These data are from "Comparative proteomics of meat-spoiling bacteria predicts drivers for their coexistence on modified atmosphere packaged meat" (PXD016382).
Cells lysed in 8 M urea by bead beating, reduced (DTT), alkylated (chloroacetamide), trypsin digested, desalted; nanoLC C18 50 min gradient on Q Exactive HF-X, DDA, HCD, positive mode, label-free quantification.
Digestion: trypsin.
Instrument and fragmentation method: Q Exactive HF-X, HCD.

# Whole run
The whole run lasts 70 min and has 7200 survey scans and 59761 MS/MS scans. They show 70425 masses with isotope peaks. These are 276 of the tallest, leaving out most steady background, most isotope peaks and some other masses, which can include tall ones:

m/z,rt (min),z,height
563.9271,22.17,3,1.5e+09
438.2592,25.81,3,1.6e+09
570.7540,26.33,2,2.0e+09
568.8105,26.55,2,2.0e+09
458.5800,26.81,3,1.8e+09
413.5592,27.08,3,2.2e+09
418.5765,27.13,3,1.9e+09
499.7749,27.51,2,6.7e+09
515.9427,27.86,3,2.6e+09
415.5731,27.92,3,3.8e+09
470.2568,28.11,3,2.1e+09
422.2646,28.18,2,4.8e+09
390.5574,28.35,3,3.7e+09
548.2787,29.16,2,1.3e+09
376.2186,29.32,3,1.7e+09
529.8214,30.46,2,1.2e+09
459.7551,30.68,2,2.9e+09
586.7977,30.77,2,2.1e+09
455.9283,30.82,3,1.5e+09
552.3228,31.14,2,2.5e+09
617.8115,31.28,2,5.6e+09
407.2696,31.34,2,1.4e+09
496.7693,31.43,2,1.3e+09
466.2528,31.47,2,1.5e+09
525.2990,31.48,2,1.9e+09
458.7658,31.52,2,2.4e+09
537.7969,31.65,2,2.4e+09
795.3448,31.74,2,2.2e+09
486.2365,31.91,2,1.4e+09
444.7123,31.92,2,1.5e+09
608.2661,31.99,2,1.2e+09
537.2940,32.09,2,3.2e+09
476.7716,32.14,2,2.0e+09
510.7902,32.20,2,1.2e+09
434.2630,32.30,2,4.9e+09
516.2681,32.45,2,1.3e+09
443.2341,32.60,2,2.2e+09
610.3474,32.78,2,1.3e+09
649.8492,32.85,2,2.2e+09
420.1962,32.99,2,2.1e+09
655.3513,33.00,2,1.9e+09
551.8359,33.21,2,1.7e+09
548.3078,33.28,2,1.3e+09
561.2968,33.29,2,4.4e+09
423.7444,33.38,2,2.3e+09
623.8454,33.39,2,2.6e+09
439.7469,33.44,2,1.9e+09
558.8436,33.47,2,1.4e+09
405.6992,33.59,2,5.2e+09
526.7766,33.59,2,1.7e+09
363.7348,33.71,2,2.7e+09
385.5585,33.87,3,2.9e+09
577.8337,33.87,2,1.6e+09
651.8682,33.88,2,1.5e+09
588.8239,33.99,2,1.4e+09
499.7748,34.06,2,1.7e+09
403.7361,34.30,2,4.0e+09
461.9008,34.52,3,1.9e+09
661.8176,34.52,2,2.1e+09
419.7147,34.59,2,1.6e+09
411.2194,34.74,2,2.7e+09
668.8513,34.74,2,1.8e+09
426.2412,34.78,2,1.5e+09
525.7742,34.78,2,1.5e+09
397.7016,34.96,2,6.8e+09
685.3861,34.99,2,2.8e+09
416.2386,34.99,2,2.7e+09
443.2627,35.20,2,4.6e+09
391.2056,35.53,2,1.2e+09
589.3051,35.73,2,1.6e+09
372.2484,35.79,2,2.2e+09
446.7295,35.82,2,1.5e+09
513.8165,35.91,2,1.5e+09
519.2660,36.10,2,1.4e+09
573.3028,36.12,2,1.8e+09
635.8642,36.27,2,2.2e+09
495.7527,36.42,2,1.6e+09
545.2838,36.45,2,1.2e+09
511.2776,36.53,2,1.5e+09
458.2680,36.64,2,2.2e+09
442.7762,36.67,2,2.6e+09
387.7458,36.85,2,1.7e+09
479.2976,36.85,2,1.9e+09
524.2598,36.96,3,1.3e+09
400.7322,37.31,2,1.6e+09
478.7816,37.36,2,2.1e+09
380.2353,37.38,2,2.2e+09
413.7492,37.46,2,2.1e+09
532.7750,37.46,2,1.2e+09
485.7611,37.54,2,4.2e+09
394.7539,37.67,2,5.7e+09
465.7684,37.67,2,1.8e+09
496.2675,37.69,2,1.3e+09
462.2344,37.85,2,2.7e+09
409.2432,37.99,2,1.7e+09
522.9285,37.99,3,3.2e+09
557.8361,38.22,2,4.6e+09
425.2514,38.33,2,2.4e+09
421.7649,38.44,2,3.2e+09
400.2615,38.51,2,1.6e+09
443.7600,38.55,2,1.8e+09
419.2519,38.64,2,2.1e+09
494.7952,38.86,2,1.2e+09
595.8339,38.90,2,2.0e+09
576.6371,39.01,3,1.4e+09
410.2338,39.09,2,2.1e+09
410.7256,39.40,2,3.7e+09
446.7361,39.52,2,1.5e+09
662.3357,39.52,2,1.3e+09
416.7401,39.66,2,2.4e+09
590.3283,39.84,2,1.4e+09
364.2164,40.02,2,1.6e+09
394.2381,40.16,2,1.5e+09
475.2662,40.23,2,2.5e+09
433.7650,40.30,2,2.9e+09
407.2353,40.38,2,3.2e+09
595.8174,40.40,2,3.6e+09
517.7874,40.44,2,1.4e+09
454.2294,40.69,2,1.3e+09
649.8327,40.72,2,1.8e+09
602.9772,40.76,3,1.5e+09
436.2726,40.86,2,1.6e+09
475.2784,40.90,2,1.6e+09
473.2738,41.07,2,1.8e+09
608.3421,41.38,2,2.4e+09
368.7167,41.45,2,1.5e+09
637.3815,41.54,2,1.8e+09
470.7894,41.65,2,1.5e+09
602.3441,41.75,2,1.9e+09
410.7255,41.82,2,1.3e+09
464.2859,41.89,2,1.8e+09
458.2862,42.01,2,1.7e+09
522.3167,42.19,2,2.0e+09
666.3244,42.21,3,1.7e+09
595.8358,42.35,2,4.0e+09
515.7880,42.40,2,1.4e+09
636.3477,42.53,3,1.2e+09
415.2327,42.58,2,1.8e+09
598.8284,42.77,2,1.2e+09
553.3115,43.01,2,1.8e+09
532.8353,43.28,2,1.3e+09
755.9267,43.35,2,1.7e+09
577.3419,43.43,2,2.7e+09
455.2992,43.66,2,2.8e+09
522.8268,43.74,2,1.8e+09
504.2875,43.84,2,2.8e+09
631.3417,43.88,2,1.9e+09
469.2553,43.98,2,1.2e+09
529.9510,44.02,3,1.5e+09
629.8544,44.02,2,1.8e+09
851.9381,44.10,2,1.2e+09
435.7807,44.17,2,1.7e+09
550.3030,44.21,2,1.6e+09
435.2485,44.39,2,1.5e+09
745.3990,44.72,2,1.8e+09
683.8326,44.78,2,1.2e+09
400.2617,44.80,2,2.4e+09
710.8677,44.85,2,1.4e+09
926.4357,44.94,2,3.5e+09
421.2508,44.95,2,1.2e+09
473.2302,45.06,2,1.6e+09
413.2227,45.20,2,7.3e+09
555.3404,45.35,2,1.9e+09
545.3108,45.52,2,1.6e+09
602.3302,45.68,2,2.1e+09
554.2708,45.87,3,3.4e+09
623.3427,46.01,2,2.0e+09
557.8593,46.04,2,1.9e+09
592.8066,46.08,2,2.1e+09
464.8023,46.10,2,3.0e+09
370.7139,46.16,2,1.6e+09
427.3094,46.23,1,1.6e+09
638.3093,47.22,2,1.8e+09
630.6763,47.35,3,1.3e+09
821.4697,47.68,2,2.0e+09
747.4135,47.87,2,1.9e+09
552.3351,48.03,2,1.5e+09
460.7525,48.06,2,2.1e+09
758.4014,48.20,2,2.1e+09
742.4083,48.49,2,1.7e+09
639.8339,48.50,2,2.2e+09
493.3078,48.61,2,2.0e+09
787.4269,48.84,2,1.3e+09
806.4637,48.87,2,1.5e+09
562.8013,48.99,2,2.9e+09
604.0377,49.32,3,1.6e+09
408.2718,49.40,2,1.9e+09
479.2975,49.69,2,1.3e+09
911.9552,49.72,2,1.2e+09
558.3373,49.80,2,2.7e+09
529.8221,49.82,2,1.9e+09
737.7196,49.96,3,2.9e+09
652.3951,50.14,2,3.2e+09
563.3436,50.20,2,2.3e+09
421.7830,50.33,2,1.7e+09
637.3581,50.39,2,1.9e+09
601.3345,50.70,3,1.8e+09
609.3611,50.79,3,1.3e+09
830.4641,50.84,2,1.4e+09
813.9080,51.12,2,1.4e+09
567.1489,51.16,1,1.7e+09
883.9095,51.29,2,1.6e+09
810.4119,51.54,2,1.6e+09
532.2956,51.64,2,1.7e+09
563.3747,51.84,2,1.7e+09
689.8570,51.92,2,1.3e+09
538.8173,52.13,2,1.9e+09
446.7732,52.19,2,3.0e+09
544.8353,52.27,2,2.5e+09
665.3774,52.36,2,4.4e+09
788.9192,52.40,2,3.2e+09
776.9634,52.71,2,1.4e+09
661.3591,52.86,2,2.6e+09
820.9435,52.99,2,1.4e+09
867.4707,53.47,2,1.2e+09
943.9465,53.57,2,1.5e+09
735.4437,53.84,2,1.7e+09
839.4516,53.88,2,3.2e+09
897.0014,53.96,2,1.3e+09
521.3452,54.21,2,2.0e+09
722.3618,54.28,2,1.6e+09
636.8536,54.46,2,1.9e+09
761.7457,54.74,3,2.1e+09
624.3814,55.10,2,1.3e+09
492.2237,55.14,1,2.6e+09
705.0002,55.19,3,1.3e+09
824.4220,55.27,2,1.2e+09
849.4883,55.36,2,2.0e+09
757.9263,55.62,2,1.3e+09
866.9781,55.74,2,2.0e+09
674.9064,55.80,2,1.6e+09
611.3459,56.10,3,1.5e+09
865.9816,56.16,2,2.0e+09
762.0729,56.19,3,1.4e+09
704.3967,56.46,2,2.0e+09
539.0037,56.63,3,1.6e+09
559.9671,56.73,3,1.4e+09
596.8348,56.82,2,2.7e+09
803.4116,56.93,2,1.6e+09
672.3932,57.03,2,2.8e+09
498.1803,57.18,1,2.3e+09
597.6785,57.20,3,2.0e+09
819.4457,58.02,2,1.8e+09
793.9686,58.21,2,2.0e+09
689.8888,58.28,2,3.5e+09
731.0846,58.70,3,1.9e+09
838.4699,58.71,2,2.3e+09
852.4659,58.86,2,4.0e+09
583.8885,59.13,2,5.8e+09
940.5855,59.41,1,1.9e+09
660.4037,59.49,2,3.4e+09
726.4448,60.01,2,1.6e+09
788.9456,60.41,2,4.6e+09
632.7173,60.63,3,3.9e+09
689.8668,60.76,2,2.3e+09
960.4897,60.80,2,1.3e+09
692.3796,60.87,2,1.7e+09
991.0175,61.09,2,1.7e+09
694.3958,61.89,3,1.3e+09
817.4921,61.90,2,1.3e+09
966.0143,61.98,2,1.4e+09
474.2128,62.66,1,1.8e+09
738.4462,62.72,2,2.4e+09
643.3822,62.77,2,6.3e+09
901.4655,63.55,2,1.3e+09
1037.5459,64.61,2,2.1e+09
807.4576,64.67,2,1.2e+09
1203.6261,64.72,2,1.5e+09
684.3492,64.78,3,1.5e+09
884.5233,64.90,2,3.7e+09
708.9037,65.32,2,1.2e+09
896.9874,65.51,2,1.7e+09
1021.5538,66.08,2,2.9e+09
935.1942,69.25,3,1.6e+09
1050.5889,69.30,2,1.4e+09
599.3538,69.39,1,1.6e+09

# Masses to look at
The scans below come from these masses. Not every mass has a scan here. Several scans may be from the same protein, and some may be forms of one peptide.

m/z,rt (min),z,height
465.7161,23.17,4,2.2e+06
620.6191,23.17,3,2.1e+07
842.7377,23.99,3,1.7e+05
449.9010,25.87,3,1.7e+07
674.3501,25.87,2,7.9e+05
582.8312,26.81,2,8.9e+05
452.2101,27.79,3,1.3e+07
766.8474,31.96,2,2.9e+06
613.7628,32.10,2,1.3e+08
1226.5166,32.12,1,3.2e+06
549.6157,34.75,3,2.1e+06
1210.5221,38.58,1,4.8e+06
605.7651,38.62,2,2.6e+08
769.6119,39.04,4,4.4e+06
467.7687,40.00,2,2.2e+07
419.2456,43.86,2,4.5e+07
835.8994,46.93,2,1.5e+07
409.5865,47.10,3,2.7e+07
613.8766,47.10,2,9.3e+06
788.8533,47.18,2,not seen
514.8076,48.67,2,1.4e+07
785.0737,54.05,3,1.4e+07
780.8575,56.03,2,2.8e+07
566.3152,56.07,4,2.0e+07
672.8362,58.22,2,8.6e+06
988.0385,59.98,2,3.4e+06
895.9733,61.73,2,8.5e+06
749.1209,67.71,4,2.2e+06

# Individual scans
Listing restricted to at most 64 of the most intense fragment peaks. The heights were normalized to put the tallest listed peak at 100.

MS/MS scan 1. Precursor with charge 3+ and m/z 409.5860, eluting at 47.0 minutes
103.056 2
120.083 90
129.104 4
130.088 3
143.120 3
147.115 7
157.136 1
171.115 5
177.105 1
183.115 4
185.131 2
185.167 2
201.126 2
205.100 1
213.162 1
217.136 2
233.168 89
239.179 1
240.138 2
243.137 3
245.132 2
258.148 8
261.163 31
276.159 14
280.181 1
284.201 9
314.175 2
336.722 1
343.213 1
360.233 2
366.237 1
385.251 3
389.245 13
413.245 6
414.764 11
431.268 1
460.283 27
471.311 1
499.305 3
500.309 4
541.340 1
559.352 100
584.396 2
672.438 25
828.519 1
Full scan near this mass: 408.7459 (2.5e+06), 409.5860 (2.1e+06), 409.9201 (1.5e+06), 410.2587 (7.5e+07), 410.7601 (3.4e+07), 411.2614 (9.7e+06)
Peptide call: EVAVPFLKPAR, firm
Source protein: Uncharacterized protein (CNY62_07170, A0A1D2LSZ7)
Annotation: y3 at 343.213, y4 at 471.311, y5 at 584.396, y6^2 at 366.237, y7 at 828.519, y7^2 at 414.764, a2 at 201.126, Imm-F at 120.083
Likely also present: FLVALEK (2+), giving y1 at 147.115, b2 at 261.163, y2 at 276.159, b3 at 360.233, y3 at 389.245, b4 at 431.268, y4 at 460.283, y5 at 559.352, y6 at 672.438

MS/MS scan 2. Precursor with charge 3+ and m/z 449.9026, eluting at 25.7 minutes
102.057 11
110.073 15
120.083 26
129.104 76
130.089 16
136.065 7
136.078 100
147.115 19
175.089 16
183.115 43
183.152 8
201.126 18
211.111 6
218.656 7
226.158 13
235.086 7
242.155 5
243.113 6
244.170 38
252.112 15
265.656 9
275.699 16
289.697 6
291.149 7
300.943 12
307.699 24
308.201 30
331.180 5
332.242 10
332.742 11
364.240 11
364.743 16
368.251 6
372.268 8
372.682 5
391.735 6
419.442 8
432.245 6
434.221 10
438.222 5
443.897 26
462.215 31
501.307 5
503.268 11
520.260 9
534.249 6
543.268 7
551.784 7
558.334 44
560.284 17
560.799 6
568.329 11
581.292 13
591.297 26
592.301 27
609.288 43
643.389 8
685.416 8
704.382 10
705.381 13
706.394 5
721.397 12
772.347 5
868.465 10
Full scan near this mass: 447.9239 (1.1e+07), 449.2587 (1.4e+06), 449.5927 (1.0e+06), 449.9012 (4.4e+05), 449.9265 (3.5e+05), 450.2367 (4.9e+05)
Peptide call: EVNHFYGEKPK, firm
Source protein: Nucleotide pyrophosphohydrolase (CNY62_10600, A0A1D2L5L0)
Annotation: y1 at 147.115, y2 at 244.170, y3 at 372.268, y4 at 501.307, y5 at 558.334, y6 at 721.397, y7 at 868.465, y8^2 at 503.268, y9^2 at 560.284, y1-H2O at 129.104, y1-NH3 at 130.089, y2-H2O at 226.158, y4-H2O^2 at 242.155, y6-NH3 at 704.382, y9-NH3^2 at 551.784, b2-H2O at 211.111, b4-H2O at 462.215, b5-H2O at 609.288, b6-H2O at 772.347, a1 at 102.057, a2 at 201.126, p-H2O^3 at 443.897, NH internal at 252.112, Imm-H at 110.073, Imm-F at 120.083, Imm-Y at 136.078

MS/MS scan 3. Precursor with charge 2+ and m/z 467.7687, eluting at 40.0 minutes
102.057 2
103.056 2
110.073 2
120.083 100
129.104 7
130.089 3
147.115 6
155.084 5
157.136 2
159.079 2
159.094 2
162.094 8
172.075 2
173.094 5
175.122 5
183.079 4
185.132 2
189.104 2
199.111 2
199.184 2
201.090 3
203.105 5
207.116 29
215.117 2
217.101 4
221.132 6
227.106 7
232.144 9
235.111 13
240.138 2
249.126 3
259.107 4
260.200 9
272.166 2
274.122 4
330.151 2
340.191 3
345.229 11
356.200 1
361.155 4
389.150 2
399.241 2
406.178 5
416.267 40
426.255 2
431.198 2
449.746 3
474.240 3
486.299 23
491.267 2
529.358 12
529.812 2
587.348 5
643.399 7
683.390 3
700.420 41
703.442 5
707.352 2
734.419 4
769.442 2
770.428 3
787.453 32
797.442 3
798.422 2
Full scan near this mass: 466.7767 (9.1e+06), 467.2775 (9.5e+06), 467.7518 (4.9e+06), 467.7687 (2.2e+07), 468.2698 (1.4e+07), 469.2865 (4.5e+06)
Peptide call: FSGNIALGR, good
Source protein: diacetyl reductase [(S)-acetoin forming] (butA, A0A2X0Q8Y0)
Annotation: y1 at 175.122, y2 at 232.144, y3 at 345.229, y4 at 416.267, y5 at 529.358, y6 at 643.399, y7 at 700.420, y8 at 787.453, b2 at 235.111, b4 at 406.178, y2-NH3 at 215.117, y4-NH3 at 399.241, y7-NH3 at 683.390, y8-H2O at 769.442, y8-NH3 at 770.428, b2-H2O at 217.101, b3-H2O at 274.122, b4-NH3 at 389.150, a2 at 207.116, IA-CO internal at 157.136, GN internal at 172.075, IA internal at 185.132, SGN internal at 259.107, GNIA internal at 356.200, Imm-F at 120.083

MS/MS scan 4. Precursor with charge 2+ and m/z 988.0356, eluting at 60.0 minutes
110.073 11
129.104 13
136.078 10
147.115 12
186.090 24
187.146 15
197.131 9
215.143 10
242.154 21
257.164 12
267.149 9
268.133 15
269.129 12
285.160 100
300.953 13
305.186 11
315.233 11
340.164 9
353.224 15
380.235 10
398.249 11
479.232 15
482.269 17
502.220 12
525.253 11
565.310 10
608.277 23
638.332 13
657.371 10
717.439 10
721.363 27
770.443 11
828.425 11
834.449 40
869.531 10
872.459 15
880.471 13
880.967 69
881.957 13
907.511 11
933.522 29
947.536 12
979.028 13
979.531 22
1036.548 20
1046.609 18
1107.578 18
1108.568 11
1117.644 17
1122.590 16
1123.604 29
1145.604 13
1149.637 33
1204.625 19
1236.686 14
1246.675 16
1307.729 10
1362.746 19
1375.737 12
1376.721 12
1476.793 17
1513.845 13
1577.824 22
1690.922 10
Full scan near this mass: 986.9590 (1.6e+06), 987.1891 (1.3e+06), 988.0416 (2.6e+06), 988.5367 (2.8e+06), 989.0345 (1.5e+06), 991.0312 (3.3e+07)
Peptide call: QGVITTEEALVLLENM(ox)AK, firm
Source protein: Uncharacterized protein (CNY62_07170, A0A1D2LSZ7)
Annotation: y1 at 147.115, y4 at 479.232, y5 at 608.277, y6 at 721.363, y7 at 834.449, y8 at 933.522, y9 at 1046.609, y10 at 1117.644, y11 at 1246.675, y12 at 1375.737, y13 at 1476.793, y14 at 1577.824, y15 at 1690.922, b2 at 186.090, b3 at 285.160, b4 at 398.249, y1-H2O at 129.104, b3-H2O at 267.149, b3-NH3 at 268.133, b4-H2O at 380.235, b5-NH3 at 482.269, b11-H2O at 1123.604, b12-H2O at 1236.686, a3 at 257.164, p-H2O^2 at 979.028, p-NH3^2 at 979.531, IT-CO internal at 187.146, IT-H2O internal at 197.131, IT internal at 215.143

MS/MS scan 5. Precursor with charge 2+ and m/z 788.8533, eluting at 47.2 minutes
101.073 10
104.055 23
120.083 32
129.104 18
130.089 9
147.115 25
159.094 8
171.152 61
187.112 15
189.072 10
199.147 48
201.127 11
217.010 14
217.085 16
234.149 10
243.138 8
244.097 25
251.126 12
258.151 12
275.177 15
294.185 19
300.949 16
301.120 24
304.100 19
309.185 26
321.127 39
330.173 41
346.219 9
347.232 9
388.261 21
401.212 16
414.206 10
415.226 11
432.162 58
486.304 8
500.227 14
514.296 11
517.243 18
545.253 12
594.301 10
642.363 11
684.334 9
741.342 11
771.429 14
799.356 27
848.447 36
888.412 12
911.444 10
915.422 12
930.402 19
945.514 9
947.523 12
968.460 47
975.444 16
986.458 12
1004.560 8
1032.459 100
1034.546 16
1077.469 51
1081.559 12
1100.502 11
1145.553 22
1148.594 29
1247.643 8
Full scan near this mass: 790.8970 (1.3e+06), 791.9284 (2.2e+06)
Peptide call: MGDQIGSFM(ox)NDAFK, good
Source protein: Uncharacterized protein (CNY62_07170, A0A1D2LSZ7)
Annotation: y1 at 147.115, y2 at 294.185, y5 at 594.301, y6 at 741.342, y7 at 888.412, y8 at 975.444, y9 at 1032.459, y10 at 1145.553, b2 at 189.072, b3 at 304.100, b4 at 432.162, b5 at 545.253, y1-H2O at 129.104, y1-NH3 at 130.089, y8-CH4SO at 911.444, y9-CH4SO at 968.460, IGS internal at 258.151, GDQ internal at 301.120, GDQI internal at 414.206, Imm-Q at 101.073, Imm-M at 104.055, Imm-F at 120.083

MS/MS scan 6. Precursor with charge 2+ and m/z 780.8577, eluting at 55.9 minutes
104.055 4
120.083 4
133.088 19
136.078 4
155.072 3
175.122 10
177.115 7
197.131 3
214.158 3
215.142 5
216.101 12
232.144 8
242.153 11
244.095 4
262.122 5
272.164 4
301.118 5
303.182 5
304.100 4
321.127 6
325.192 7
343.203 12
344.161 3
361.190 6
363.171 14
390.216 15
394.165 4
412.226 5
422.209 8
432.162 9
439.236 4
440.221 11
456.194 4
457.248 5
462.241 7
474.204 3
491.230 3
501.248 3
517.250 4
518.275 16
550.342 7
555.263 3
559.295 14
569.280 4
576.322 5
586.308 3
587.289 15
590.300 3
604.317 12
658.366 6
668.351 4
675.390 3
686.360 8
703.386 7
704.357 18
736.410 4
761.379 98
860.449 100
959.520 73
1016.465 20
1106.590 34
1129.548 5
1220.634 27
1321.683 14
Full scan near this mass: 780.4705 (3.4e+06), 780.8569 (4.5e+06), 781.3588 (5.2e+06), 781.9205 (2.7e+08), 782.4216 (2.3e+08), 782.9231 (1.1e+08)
Compared with scan 5, the neutral mass is about 15.99 Da lighter. Recurring here: scan 5's b3 and b4. Shifted by that mass: scan 5's y9 to 1016.465, y10 to 1129.548.
Peptide call: MGDQIGSFMNDAFK, tentative
Source protein: Uncharacterized protein (CNY62_07170, A0A1D2LSZ7), if the peptide is right
Annotation: y9 at 1016.465, y10 at 1129.548, b3 at 304.100, b4 at 432.162, y4-H2O at 462.241, Imm-M at 104.055, Imm-F at 120.083

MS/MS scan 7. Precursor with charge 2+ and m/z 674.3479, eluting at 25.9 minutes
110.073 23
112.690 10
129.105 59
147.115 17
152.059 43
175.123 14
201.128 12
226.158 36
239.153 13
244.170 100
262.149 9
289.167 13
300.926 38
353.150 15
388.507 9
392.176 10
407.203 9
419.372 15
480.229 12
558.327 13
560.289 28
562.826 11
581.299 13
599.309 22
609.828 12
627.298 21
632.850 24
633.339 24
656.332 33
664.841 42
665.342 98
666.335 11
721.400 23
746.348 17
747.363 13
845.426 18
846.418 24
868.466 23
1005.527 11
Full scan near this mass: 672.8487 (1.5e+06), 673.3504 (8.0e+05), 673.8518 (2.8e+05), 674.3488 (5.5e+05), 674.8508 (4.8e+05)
The same neutral mass as scan 2, in a different charge state and at about the same time. Recurring here: that scan's y1, y2, y5, y6, y7 and y9^2.
Peptide call: EVNHFYGEKPK, firm
Source protein: Nucleotide pyrophosphohydrolase (CNY62_10600, A0A1D2L5L0)
Annotation: y1 at 147.115, y2 at 244.170, y5 at 558.327, y6 at 721.400, y7 at 868.466, y8 at 1005.527, y9^2 at 560.289, y10^2 at 609.828, b4 at 480.229, b5 at 627.298, y1-H2O at 129.105, y2-H2O at 226.158, a2 at 201.128, p-H2O^2 at 665.342, Imm-H at 110.073

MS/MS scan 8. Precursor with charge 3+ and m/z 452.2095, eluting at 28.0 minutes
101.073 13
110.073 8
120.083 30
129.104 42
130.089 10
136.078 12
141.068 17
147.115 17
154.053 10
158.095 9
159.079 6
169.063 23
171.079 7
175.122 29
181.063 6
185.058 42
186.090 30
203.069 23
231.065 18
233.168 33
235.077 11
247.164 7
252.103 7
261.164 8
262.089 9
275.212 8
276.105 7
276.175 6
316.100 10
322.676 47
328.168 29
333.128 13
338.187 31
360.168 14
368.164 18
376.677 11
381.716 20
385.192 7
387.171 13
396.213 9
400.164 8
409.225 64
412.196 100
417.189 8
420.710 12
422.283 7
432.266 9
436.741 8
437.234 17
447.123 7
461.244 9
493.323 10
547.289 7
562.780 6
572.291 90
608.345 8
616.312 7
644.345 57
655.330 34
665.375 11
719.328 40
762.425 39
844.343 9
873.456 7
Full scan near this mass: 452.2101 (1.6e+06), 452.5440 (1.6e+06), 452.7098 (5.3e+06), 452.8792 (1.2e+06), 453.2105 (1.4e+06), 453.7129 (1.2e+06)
Peptide call: DDSM(ox)QPGDAFKK, firm
Source protein: diacetyl reductase [(S)-acetoin forming] (butA, A0A2X0Q8Y0)
Annotation: y1 at 147.115, y2 at 275.212, y3 at 422.283, y4 at 493.323, y4^2 at 247.164, y5 at 608.345, y6 at 665.375, y7 at 762.425, y7^2 at 381.716, y10^2 at 562.780, b2 at 231.065, y1-H2O at 129.104, y1-NH3 at 130.089, y8-NH3 at 873.456, y8-H2O^2 at 436.741, y8-NH3^2 at 437.234, b4-H2O at 447.123, a2 at 203.069, Imm-Q at 101.073, Imm-F at 120.083
Likely also present: ANM(ox)YAYR (2+), giving y1 at 175.122, b2 at 186.090, b3 at 333.128, y2 at 338.187, y3 at 409.225, y4 at 572.291, y5 at 719.328

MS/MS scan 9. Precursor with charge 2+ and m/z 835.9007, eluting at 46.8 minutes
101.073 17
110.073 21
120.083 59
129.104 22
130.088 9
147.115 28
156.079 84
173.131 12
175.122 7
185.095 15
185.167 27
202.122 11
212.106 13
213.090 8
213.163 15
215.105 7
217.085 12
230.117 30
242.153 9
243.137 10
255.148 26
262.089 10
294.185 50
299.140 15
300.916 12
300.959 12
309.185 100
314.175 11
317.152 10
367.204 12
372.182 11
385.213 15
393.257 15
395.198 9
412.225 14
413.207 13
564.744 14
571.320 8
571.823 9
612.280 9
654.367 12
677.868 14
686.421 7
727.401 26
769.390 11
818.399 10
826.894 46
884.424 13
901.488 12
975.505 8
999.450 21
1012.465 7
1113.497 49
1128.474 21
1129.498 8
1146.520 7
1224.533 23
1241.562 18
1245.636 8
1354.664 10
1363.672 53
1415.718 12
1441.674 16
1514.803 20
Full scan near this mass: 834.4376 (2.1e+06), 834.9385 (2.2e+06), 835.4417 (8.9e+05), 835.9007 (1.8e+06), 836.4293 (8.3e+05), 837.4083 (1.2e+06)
Peptide call: QTSLQNDDDNFVFK, firm
Source protein: Uncharacterized protein (CNY62_07170, A0A1D2LSZ7)
Annotation: y1 at 147.115, y2 at 294.185, y3 at 393.257, y5 at 654.367, y6 at 769.390, y7 at 884.424, y8 at 999.450, y9 at 1113.497, y10 at 1241.562, y11 at 1354.664, y12 at 1441.674, b2 at 230.117, b3 at 317.152, y1-H2O at 129.104, y1-NH3 at 130.088, y10-NH3 at 1224.533, y10-H2O^2 at 612.280, b2-H2O at 212.106, b2-NH3 at 213.090, b3-H2O at 299.140, b4-H2O at 412.225, b4-NH3 at 413.207, a1 at 101.073, a2 at 202.122, p-H2O^2 at 826.894, LQ internal at 242.153, Imm-F at 120.083

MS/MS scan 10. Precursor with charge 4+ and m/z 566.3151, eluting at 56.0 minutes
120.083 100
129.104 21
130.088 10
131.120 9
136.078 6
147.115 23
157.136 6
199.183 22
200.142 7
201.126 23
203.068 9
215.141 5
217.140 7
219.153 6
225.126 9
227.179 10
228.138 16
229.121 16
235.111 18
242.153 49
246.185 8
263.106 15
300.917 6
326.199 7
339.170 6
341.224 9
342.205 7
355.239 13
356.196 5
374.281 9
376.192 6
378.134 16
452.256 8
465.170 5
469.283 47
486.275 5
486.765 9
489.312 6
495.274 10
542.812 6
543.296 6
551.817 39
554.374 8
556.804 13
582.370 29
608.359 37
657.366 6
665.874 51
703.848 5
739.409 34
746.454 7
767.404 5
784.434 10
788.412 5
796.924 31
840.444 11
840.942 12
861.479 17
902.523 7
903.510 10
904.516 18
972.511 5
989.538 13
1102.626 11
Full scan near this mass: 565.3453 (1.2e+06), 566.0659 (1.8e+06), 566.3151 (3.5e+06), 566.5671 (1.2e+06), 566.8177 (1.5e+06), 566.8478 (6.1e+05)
Peptide call: IQLNLSDFDILQDEKDKVK isolated at M+1, firm
Source protein: Uncharacterized protein (CNY62_07170, A0A1D2LSZ7)
Annotation: y1 at 147.115, y2 at 246.185, y3 at 374.281, y4 at 489.312, y6 at 746.454, y7 at 861.479, y8 at 989.538, y8^2 at 495.274, y9 at 1102.626, y9^2 at 551.817, y10^2 at 608.359, y11^2 at 665.874, y12^2 at 739.409, y13^2 at 796.924, y14^2 at 840.444, b2 at 242.153, b3 at 355.239, b4 at 469.283, b5 at 582.370, b7 at 784.434, y1-H2O at 129.104, y1-NH3 at 130.088, y8-NH3 at 972.511, y8-NH3^2 at 486.765, y9-H2O^2 at 542.812, y11-NH3^2 at 657.366, y13-NH3^2 at 788.412, b2-NH3 at 225.126, b4-NH3 at 452.256, b7-NH3 at 767.404, a5 at 554.374, IL-CO internal at 199.183, LN-CO internal at 200.142, LS internal at 201.126, SD internal at 203.068, IL internal at 227.179, LN internal at 228.138, DI internal at 229.121, DF-CO internal at 235.111, DF internal at 263.106, LNL internal at 341.224, DIL internal at 342.205, QLN internal at 356.196, FDI internal at 376.192, DFD internal at 378.134, SDFD internal at 465.170, Imm-F at 120.083, y14^2 isotope at 840.942

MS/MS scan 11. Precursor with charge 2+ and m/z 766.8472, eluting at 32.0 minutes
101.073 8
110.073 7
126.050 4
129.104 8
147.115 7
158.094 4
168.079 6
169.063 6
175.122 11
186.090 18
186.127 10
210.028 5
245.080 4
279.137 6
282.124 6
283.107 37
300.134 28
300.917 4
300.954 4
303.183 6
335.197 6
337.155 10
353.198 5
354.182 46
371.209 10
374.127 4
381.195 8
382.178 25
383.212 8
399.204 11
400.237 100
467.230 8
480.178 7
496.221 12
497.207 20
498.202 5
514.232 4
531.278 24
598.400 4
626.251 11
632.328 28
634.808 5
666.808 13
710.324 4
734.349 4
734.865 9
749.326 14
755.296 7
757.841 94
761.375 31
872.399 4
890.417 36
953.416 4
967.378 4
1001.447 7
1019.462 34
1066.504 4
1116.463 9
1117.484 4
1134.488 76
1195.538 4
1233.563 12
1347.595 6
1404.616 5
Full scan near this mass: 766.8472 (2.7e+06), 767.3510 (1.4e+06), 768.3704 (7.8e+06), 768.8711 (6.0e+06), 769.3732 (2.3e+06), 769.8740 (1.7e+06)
Peptide call: QGNVDEEETMPGAR, firm
Source protein: 4-hydroxy-tetrahydrodipicolinate reductase (dapB, A0A291KI08)
Annotation: y1 at 175.122, y3 at 303.183, y4 at 400.237, y5 at 531.278, y6 at 632.328, y7 at 761.375, y8 at 890.417, y9 at 1019.462, y10 at 1134.488, y11 at 1233.563, y12 at 1347.595, y13 at 1404.616, b2 at 186.090, b3 at 300.134, b4 at 399.204, b5 at 514.232, y4-NH3 at 383.212, y8-H2O at 872.399, y9-H2O at 1001.447, b2-H2O at 168.079, b2-NH3 at 169.063, b3-H2O at 282.124, b3-NH3 at 283.107, b4-H2O at 381.195, b4-NH3 at 382.178, b5-H2O at 496.221, b5-NH3 at 497.207, b6-NH3 at 626.251, b7-NH3 at 755.296, a1 at 101.073, a2 at 158.094, a4 at 371.209, p-H2O^2 at 757.841, DE internal at 245.080, DEE internal at 374.127

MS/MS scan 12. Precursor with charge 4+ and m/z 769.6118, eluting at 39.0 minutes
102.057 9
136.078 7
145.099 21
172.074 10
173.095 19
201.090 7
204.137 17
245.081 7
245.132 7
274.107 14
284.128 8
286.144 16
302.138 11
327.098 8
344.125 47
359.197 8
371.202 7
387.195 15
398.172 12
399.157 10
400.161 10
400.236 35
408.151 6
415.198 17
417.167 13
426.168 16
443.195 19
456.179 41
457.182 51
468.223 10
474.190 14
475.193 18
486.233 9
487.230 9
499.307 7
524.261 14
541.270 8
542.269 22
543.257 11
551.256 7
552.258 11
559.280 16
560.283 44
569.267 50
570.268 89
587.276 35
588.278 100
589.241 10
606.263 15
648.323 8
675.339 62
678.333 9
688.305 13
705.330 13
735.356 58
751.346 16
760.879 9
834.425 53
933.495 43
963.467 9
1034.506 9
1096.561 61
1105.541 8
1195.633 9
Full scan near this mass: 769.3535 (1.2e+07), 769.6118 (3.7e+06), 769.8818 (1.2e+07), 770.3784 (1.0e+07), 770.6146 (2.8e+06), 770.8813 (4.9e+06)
Peptide call: TAEMIAEVRPEHYQGNVDEEETM(ox)PGAR, tentative
Source protein: 4-hydroxy-tetrahydrodipicolinate reductase (dapB, A0A291KI08), if the peptide is right
Annotation: y4 at 400.236, y6 at 648.323, b2 at 173.095, b3 at 302.138, b3-H2O at 284.128, a2 at 145.099, Imm-E at 102.057, Imm-Y at 136.078

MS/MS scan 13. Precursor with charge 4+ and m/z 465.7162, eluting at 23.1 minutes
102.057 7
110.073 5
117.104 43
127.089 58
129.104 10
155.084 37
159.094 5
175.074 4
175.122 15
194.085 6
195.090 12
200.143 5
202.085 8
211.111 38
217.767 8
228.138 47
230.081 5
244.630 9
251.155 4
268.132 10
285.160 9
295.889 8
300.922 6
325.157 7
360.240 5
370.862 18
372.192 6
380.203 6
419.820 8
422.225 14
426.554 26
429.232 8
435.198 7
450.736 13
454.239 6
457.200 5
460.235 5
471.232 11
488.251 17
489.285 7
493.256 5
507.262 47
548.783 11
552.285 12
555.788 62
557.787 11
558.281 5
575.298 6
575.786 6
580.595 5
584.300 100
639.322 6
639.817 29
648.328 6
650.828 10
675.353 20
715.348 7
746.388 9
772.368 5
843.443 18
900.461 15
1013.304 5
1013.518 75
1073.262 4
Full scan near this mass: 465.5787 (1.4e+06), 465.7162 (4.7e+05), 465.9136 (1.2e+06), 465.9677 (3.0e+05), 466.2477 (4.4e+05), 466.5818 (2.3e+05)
Peptide call: NDSNEWEQHKEQSTK, good
Source protein: Uncharacterized protein (CNY62_07170, A0A1D2LSZ7)
Annotation: y7^2 at 429.232, y8^2 at 493.256, y9^2 at 557.787, y9^3 at 372.192, y10^2 at 650.828, y11^2 at 715.348, y12^2 at 772.368, b2 at 230.081, y1-H2O at 129.104, y3-H2O^2 at 159.094, y9-H2O^2 at 548.783, a2 at 202.085, Imm-E at 102.057, Imm-H at 110.073

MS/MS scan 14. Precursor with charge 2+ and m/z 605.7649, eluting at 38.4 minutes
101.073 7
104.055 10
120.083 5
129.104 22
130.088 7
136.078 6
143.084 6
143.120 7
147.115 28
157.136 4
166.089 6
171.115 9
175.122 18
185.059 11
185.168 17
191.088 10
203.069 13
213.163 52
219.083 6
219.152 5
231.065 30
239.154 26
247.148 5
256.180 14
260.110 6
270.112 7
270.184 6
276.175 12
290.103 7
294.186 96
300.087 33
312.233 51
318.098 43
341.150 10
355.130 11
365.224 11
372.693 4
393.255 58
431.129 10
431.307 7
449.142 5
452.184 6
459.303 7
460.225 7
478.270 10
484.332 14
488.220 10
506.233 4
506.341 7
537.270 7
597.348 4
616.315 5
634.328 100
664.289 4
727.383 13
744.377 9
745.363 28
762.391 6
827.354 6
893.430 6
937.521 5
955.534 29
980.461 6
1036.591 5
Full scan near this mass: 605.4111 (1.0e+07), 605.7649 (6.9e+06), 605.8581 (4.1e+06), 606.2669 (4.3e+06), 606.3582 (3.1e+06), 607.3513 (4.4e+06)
Peptide call: DDSMQPGDAFK, firm
Source protein: diacetyl reductase [(S)-acetoin forming] (butA, A0A2X0Q8Y0)
Annotation: y1 at 147.115, y2 at 294.186, y3 at 365.224, y5 at 537.270, y6 at 634.328, y7 at 762.391, y8 at 893.430, y9 at 980.461, b2 at 231.065, b3 at 318.098, b4 at 449.142, y1-H2O at 129.104, y1-NH3 at 130.088, y2-H2O at 276.175, y6-H2O at 616.315, y7-H2O at 744.377, y7-NH3 at 745.363, y7-H2O^2 at 372.693, b3-H2O at 300.087, b4-H2O at 431.129, a2 at 203.069, a3 at 290.103, SM-CO internal at 191.088, SM internal at 219.083, MQ internal at 260.110, PGD internal at 270.112, PGDA internal at 341.150, PGDAF internal at 488.220, Imm-Q at 101.073, Imm-M at 104.055, Imm-F at 120.083

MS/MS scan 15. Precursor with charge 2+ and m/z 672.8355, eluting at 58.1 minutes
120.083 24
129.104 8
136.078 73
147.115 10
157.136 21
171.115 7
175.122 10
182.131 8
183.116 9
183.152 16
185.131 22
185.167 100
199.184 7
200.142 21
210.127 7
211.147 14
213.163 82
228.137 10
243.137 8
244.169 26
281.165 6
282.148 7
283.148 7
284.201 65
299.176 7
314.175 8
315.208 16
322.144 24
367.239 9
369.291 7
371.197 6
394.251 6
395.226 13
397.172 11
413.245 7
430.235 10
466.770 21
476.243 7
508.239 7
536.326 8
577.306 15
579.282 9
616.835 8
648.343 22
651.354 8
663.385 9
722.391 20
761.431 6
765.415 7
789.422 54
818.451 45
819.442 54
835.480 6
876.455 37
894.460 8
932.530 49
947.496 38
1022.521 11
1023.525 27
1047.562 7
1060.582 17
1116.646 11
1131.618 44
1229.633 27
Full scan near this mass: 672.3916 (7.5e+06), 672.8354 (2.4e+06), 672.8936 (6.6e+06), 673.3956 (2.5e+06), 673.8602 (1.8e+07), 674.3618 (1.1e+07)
Peptide call: TGYFSPLAMMAR, firm
Source protein: Nucleotide pyrophosphohydrolase (CNY62_10600, A0A1D2L5L0)
Annotation: y1 at 175.122, y4 at 508.239, y5 at 579.282, y7 at 789.422, y8 at 876.455, y9 at 1023.525, b3 at 322.144, Imm-F at 120.083, Imm-Y at 136.078
Likely also present: LVALEGLAFDAPK (2+), giving y1 at 147.115, b2 at 213.163, y2 at 244.169, b3 at 284.201, y3 at 315.208, y4 at 430.235, y5 at 577.306, y6 at 648.343, y7 at 761.431, y8 at 818.451, y9 at 947.496, y10 at 1060.582, y11 at 1131.618

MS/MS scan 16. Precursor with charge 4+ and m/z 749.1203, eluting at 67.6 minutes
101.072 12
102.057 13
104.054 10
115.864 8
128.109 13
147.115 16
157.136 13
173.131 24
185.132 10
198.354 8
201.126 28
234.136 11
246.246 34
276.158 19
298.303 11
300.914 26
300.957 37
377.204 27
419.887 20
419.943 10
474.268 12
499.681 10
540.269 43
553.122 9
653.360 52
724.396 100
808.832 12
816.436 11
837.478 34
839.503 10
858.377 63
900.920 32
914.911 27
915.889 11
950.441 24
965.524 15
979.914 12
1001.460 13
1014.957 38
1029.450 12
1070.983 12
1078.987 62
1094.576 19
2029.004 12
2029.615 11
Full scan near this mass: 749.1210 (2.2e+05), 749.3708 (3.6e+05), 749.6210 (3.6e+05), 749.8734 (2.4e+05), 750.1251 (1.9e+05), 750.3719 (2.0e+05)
Peptide call: unidentified

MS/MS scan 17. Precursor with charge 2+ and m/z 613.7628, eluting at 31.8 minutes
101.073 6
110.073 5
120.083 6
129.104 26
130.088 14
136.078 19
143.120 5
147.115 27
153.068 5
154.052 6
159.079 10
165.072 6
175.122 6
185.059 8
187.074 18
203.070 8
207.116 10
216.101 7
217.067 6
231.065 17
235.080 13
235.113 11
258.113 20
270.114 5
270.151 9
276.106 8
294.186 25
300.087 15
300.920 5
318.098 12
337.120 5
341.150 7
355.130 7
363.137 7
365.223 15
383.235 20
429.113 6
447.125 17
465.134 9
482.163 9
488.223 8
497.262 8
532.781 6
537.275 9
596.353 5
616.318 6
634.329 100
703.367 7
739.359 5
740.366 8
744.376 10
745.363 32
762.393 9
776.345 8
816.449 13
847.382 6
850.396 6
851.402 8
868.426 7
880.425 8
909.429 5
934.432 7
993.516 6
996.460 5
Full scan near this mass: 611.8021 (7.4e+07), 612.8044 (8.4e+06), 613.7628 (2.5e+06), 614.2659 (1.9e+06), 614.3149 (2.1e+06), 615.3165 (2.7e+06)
Compared with scan 14, this peptide measures about 16.00 Da heavier. Shared peaks include that scan's b2, b3, y1, y2, y3, y5, y6 and y7. Moved by the same mass: scan 14's b4 to 465.134, y8 to 909.429, y9 to 996.460.
Peptide call: DDSM(ox)QPGDAFK, firm
Source protein: diacetyl reductase [(S)-acetoin forming] (butA, A0A2X0Q8Y0)
Annotation: y1 at 147.115, y2 at 294.186, y3 at 365.223, y5 at 537.275, y6 at 634.329, y7 at 762.393, y8 at 909.429, y9 at 996.460, b2 at 231.065, b3 at 318.098, b4 at 465.134, y1-H2O at 129.104, y1-NH3 at 130.088, y6-H2O at 616.318, y7-H2O at 744.376, y7-NH3 at 745.363, b3-H2O at 300.087, b4-H2O at 447.125, a2 at 203.070, DA-CO internal at 159.079, DA internal at 187.074, SM(ox)-H2O internal at 217.067, SM(ox) internal at 235.080, PGD internal at 270.114, M(ox)Q internal at 276.106, PGDA internal at 341.150, SM(ox)Q internal at 363.137, PGDAF internal at 488.223, Imm-Q at 101.073, Imm-F at 120.083

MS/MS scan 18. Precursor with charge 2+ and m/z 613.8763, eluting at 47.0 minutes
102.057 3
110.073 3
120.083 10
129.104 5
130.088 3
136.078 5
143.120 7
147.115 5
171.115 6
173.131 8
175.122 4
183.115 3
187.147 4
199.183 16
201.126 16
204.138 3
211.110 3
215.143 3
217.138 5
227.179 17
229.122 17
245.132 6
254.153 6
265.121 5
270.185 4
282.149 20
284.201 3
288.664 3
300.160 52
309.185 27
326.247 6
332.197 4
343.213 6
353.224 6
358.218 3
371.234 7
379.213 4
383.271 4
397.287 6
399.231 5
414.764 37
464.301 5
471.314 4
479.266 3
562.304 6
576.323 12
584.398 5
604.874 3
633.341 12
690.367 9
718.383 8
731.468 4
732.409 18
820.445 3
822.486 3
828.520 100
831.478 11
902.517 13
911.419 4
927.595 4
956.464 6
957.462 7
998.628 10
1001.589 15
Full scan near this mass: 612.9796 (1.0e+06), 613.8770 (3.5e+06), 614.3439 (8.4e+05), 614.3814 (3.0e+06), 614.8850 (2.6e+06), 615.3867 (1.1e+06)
The same neutral mass as scan 1, in a different charge state and at about the same time. Recurring here: scan 1's y3, y4, y5, y7 and y7^2.
Peptide call: EVAVPFLKPAR, firm
Source protein: Uncharacterized protein (CNY62_07170, A0A1D2LSZ7)
Annotation: y1 at 175.122, y3 at 343.213, y4 at 471.314, y5 at 584.398, y6 at 731.468, y7 at 828.520, y7^2 at 414.764, y8 at 927.595, y8^2 at 464.301, y9 at 998.628, b2 at 229.122, b3 at 300.160, b4 at 399.231, b2-H2O at 211.110, b3-H2O at 282.149, a1 at 102.057, a2 at 201.126, a4 at 371.234, p-H2O^2 at 604.874, VA-CO internal at 143.120, VA internal at 171.115, PF-CO internal at 217.138, PF internal at 245.132, VAV internal at 270.185, PFL internal at 358.218, Imm-F at 120.083
Likely also present: IIVAVVASNVSR (2+), giving b2 at 227.179, b3 at 326.247, b4 at 397.287, y5 at 562.304, y6 at 633.341, y7 at 732.409, y8 at 831.478, y9 at 902.517, y10 at 1001.589

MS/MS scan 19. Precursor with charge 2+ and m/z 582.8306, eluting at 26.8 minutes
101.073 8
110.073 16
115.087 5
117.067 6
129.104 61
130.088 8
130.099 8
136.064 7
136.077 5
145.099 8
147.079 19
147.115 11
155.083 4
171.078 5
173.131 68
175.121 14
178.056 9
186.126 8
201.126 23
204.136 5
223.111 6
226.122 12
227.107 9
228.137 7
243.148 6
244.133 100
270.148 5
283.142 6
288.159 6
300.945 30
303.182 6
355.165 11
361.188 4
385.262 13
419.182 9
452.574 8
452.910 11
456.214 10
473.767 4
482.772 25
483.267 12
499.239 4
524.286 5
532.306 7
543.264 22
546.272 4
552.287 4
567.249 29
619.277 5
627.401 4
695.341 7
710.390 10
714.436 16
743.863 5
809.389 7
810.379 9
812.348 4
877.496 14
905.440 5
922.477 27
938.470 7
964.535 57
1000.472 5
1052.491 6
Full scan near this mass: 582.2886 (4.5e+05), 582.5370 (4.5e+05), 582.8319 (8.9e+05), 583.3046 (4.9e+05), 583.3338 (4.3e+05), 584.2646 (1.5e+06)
Peptide call: TVSYSNKPIR, firm
Source protein: Putative factor of the oxidative stress response (yoaZ, A0A2X0PYV0)
Annotation: y1 at 175.121, y3 at 385.262, y5 at 627.401, y6 at 714.436, y7 at 877.496, y8 at 964.535, y8^2 at 482.772, y9^2 at 532.306, b2 at 201.126, b3 at 288.159, y8-H2O^2 at 473.767, b3-H2O at 270.148, a2 at 173.131, Imm-Y at 136.077

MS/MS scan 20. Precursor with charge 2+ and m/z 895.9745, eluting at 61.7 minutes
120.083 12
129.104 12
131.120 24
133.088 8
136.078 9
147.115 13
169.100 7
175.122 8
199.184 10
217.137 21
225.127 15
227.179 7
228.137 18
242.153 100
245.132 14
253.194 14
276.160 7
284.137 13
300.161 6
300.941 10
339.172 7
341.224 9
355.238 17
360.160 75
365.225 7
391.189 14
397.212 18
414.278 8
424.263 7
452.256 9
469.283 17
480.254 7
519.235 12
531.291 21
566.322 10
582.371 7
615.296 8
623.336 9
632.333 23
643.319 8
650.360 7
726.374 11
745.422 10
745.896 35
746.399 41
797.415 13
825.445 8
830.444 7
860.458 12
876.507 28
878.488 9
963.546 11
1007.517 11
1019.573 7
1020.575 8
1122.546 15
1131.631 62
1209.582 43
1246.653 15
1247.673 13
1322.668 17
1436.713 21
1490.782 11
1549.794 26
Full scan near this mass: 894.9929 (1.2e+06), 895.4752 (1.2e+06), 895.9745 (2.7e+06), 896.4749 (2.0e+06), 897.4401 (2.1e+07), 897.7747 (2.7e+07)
Peptide call: IQLNLSDFDILQDEK, firm
Source protein: Uncharacterized protein (CNY62_07170, A0A1D2LSZ7)
Annotation: y1 at 147.115, y2 at 276.160, y3 at 391.189, y5 at 632.333, y6 at 745.422, y7 at 860.458, y8 at 1007.517, y9 at 1122.546, y10 at 1209.582, y11 at 1322.668, y12 at 1436.713, y13 at 1549.794, b2 at 242.153, b3 at 355.238, b4 at 469.283, b5 at 582.371, y1-H2O at 129.104, b2-NH3 at 225.127, b4-NH3 at 452.256, LNL internal at 341.224, Imm-F at 120.083

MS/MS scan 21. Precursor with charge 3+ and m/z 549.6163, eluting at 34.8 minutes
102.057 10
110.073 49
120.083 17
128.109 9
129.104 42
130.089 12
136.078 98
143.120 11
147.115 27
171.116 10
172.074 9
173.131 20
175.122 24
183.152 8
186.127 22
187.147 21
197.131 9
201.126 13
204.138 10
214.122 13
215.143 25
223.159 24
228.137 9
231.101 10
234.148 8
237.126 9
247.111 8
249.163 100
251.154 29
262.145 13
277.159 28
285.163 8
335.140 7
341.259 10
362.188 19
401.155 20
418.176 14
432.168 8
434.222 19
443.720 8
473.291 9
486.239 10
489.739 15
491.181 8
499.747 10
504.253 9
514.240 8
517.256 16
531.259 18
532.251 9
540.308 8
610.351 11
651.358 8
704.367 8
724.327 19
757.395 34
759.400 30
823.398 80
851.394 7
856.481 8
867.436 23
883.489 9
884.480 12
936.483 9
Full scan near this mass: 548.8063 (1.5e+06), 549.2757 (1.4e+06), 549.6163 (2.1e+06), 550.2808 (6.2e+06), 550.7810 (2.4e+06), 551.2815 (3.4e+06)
Peptide call: HLTLADEPC(cam)HNLAR, good
Source protein: TetR/AcrR family transcriptional regulator (CNY62_00560, A0A1D2LYN6)
Annotation: y1 at 175.122, y4 at 473.291, y5 at 610.351, y7 at 867.436, y7^2 at 434.222, b2 at 251.154, b6 at 651.358, y8-H2O^2 at 489.739, a2 at 223.159, Imm-E at 102.057, Imm-H at 110.073

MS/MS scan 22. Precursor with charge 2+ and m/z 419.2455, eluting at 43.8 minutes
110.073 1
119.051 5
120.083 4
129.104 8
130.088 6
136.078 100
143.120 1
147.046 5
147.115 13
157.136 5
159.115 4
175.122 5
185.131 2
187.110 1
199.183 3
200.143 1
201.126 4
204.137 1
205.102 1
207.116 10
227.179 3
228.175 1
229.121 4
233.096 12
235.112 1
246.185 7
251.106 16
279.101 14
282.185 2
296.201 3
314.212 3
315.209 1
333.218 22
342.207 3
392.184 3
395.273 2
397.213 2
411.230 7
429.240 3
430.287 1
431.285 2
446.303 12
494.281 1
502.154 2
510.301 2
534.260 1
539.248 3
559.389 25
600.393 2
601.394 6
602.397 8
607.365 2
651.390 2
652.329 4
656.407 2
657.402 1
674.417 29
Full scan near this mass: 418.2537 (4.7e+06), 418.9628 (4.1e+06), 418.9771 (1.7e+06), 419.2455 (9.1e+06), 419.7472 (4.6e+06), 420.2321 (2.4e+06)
Peptide call: YDLISVK, firm
Source protein: Uncharacterized protein (CNY62_07170, A0A1D2LSZ7)
Annotation: y1 at 147.115, y2 at 246.185, y3 at 333.218, y4 at 446.303, y5 at 559.389, y6 at 674.417, b2 at 279.101, b3 at 392.184, y1-H2O at 129.104, y1-NH3 at 130.088, y2-H2O at 228.175, y3-H2O at 315.209, y6-H2O at 656.407, a2 at 251.106, SV-CO internal at 159.115, SV internal at 187.110, LI-CO internal at 199.183, IS internal at 201.126, LI internal at 227.179, DL internal at 229.121, LIS-H2O internal at 296.201, LIS internal at 314.212, DLI internal at 342.207, DLIS internal at 429.240, Imm-Y at 136.078

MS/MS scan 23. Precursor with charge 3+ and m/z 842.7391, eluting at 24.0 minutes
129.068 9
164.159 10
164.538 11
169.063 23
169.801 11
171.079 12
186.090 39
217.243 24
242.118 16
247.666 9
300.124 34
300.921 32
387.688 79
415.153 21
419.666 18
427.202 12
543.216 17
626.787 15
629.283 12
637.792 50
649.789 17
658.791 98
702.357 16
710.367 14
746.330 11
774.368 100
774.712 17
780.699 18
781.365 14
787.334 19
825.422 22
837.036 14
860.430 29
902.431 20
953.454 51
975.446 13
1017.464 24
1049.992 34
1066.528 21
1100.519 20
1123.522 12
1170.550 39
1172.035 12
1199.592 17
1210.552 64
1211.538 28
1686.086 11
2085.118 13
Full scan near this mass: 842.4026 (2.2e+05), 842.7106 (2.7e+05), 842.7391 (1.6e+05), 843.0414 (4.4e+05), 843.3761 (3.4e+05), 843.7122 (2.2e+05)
Peptide call: no peptide assigned

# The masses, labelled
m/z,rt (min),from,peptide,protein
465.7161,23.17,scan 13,NDSNEWEQHKEQSTK,Uncharacterized protein (A0A1D2LSZ7)
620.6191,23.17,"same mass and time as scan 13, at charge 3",NDSNEWEQHKEQSTK,Uncharacterized protein (A0A1D2LSZ7)
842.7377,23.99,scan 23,unknown,-
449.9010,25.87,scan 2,EVNHFYGEKPK,Nucleotide pyrophosphohydrolase (A0A1D2L5L0)
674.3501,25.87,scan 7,EVNHFYGEKPK,Nucleotide pyrophosphohydrolase (A0A1D2L5L0)
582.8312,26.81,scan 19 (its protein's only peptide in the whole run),TVSYSNKPIR,yoaZ (rests on one peptide)
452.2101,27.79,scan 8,DDSM(ox)QPGDAFKK,butA
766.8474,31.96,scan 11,QGNVDEEETMPGAR,dapB
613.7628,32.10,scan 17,DDSM(ox)QPGDAFK,butA
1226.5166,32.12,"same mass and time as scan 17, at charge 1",DDSM(ox)QPGDAFK,butA
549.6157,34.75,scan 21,HLTLADEPC(cam)HNLAR,TetR/AcrR family transcriptional regulator (A0A1D2LYN6)
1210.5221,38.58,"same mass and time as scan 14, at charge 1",DDSMQPGDAFK,butA
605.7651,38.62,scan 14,DDSMQPGDAFK,butA
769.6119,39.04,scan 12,TAEMIAEVRPEHYQGNVDEEETM(ox)PGAR (uncertain),"dapB, if the peptide is right"
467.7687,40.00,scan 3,FSGNIALGR,butA
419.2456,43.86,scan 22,YDLISVK,Uncharacterized protein (A0A1D2LSZ7)
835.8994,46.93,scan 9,QTSLQNDDDNFVFK,Uncharacterized protein (A0A1D2LSZ7)
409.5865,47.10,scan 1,EVAVPFLKPAR,Uncharacterized protein (A0A1D2LSZ7)
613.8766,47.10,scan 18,EVAVPFLKPAR,Uncharacterized protein (A0A1D2LSZ7)
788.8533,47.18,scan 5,MGDQIGSFM(ox)NDAFK,Uncharacterized protein (A0A1D2LSZ7)
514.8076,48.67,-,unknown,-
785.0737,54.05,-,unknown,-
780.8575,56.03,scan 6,MGDQIGSFMNDAFK (uncertain),"Uncharacterized protein (A0A1D2LSZ7), if the peptide is right"
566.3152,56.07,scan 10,IQLNLSDFDILQDEKDKVK isolated at M+1,Uncharacterized protein (A0A1D2LSZ7)
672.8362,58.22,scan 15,TGYFSPLAMMAR,Nucleotide pyrophosphohydrolase (A0A1D2L5L0)
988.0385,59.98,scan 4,QGVITTEEALVLLENM(ox)AK,Uncharacterized protein (A0A1D2LSZ7)
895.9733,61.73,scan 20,IQLNLSDFDILQDEK,Uncharacterized protein (A0A1D2LSZ7)
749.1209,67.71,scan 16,unknown,-

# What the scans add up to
- Scans 1, 4, 5, 9, 10, 13, 18, 20 and 22: 8 peptides of Uncharacterized protein (CNY62_07170, A0A1D2LSZ7). These scans cover residues 14-31, 70-84, 95-108, 112-122, 180-193, 212-218 and 341-359 of its 392 residues. Scan 6 may belong here too.
- Scans 2, 7 and 15: 2 peptides of Nucleotide pyrophosphohydrolase (CNY62_10600, A0A1D2L5L0). These scans cover residues 22-33 and 44-54 of its 109 residues.
- Scans 3, 8, 14 and 17: 3 peptides of diacetyl reductase [(S)-acetoin forming] (butA, A0A2X0Q8Y0). These scans cover residues 201-221 of its 257 residues.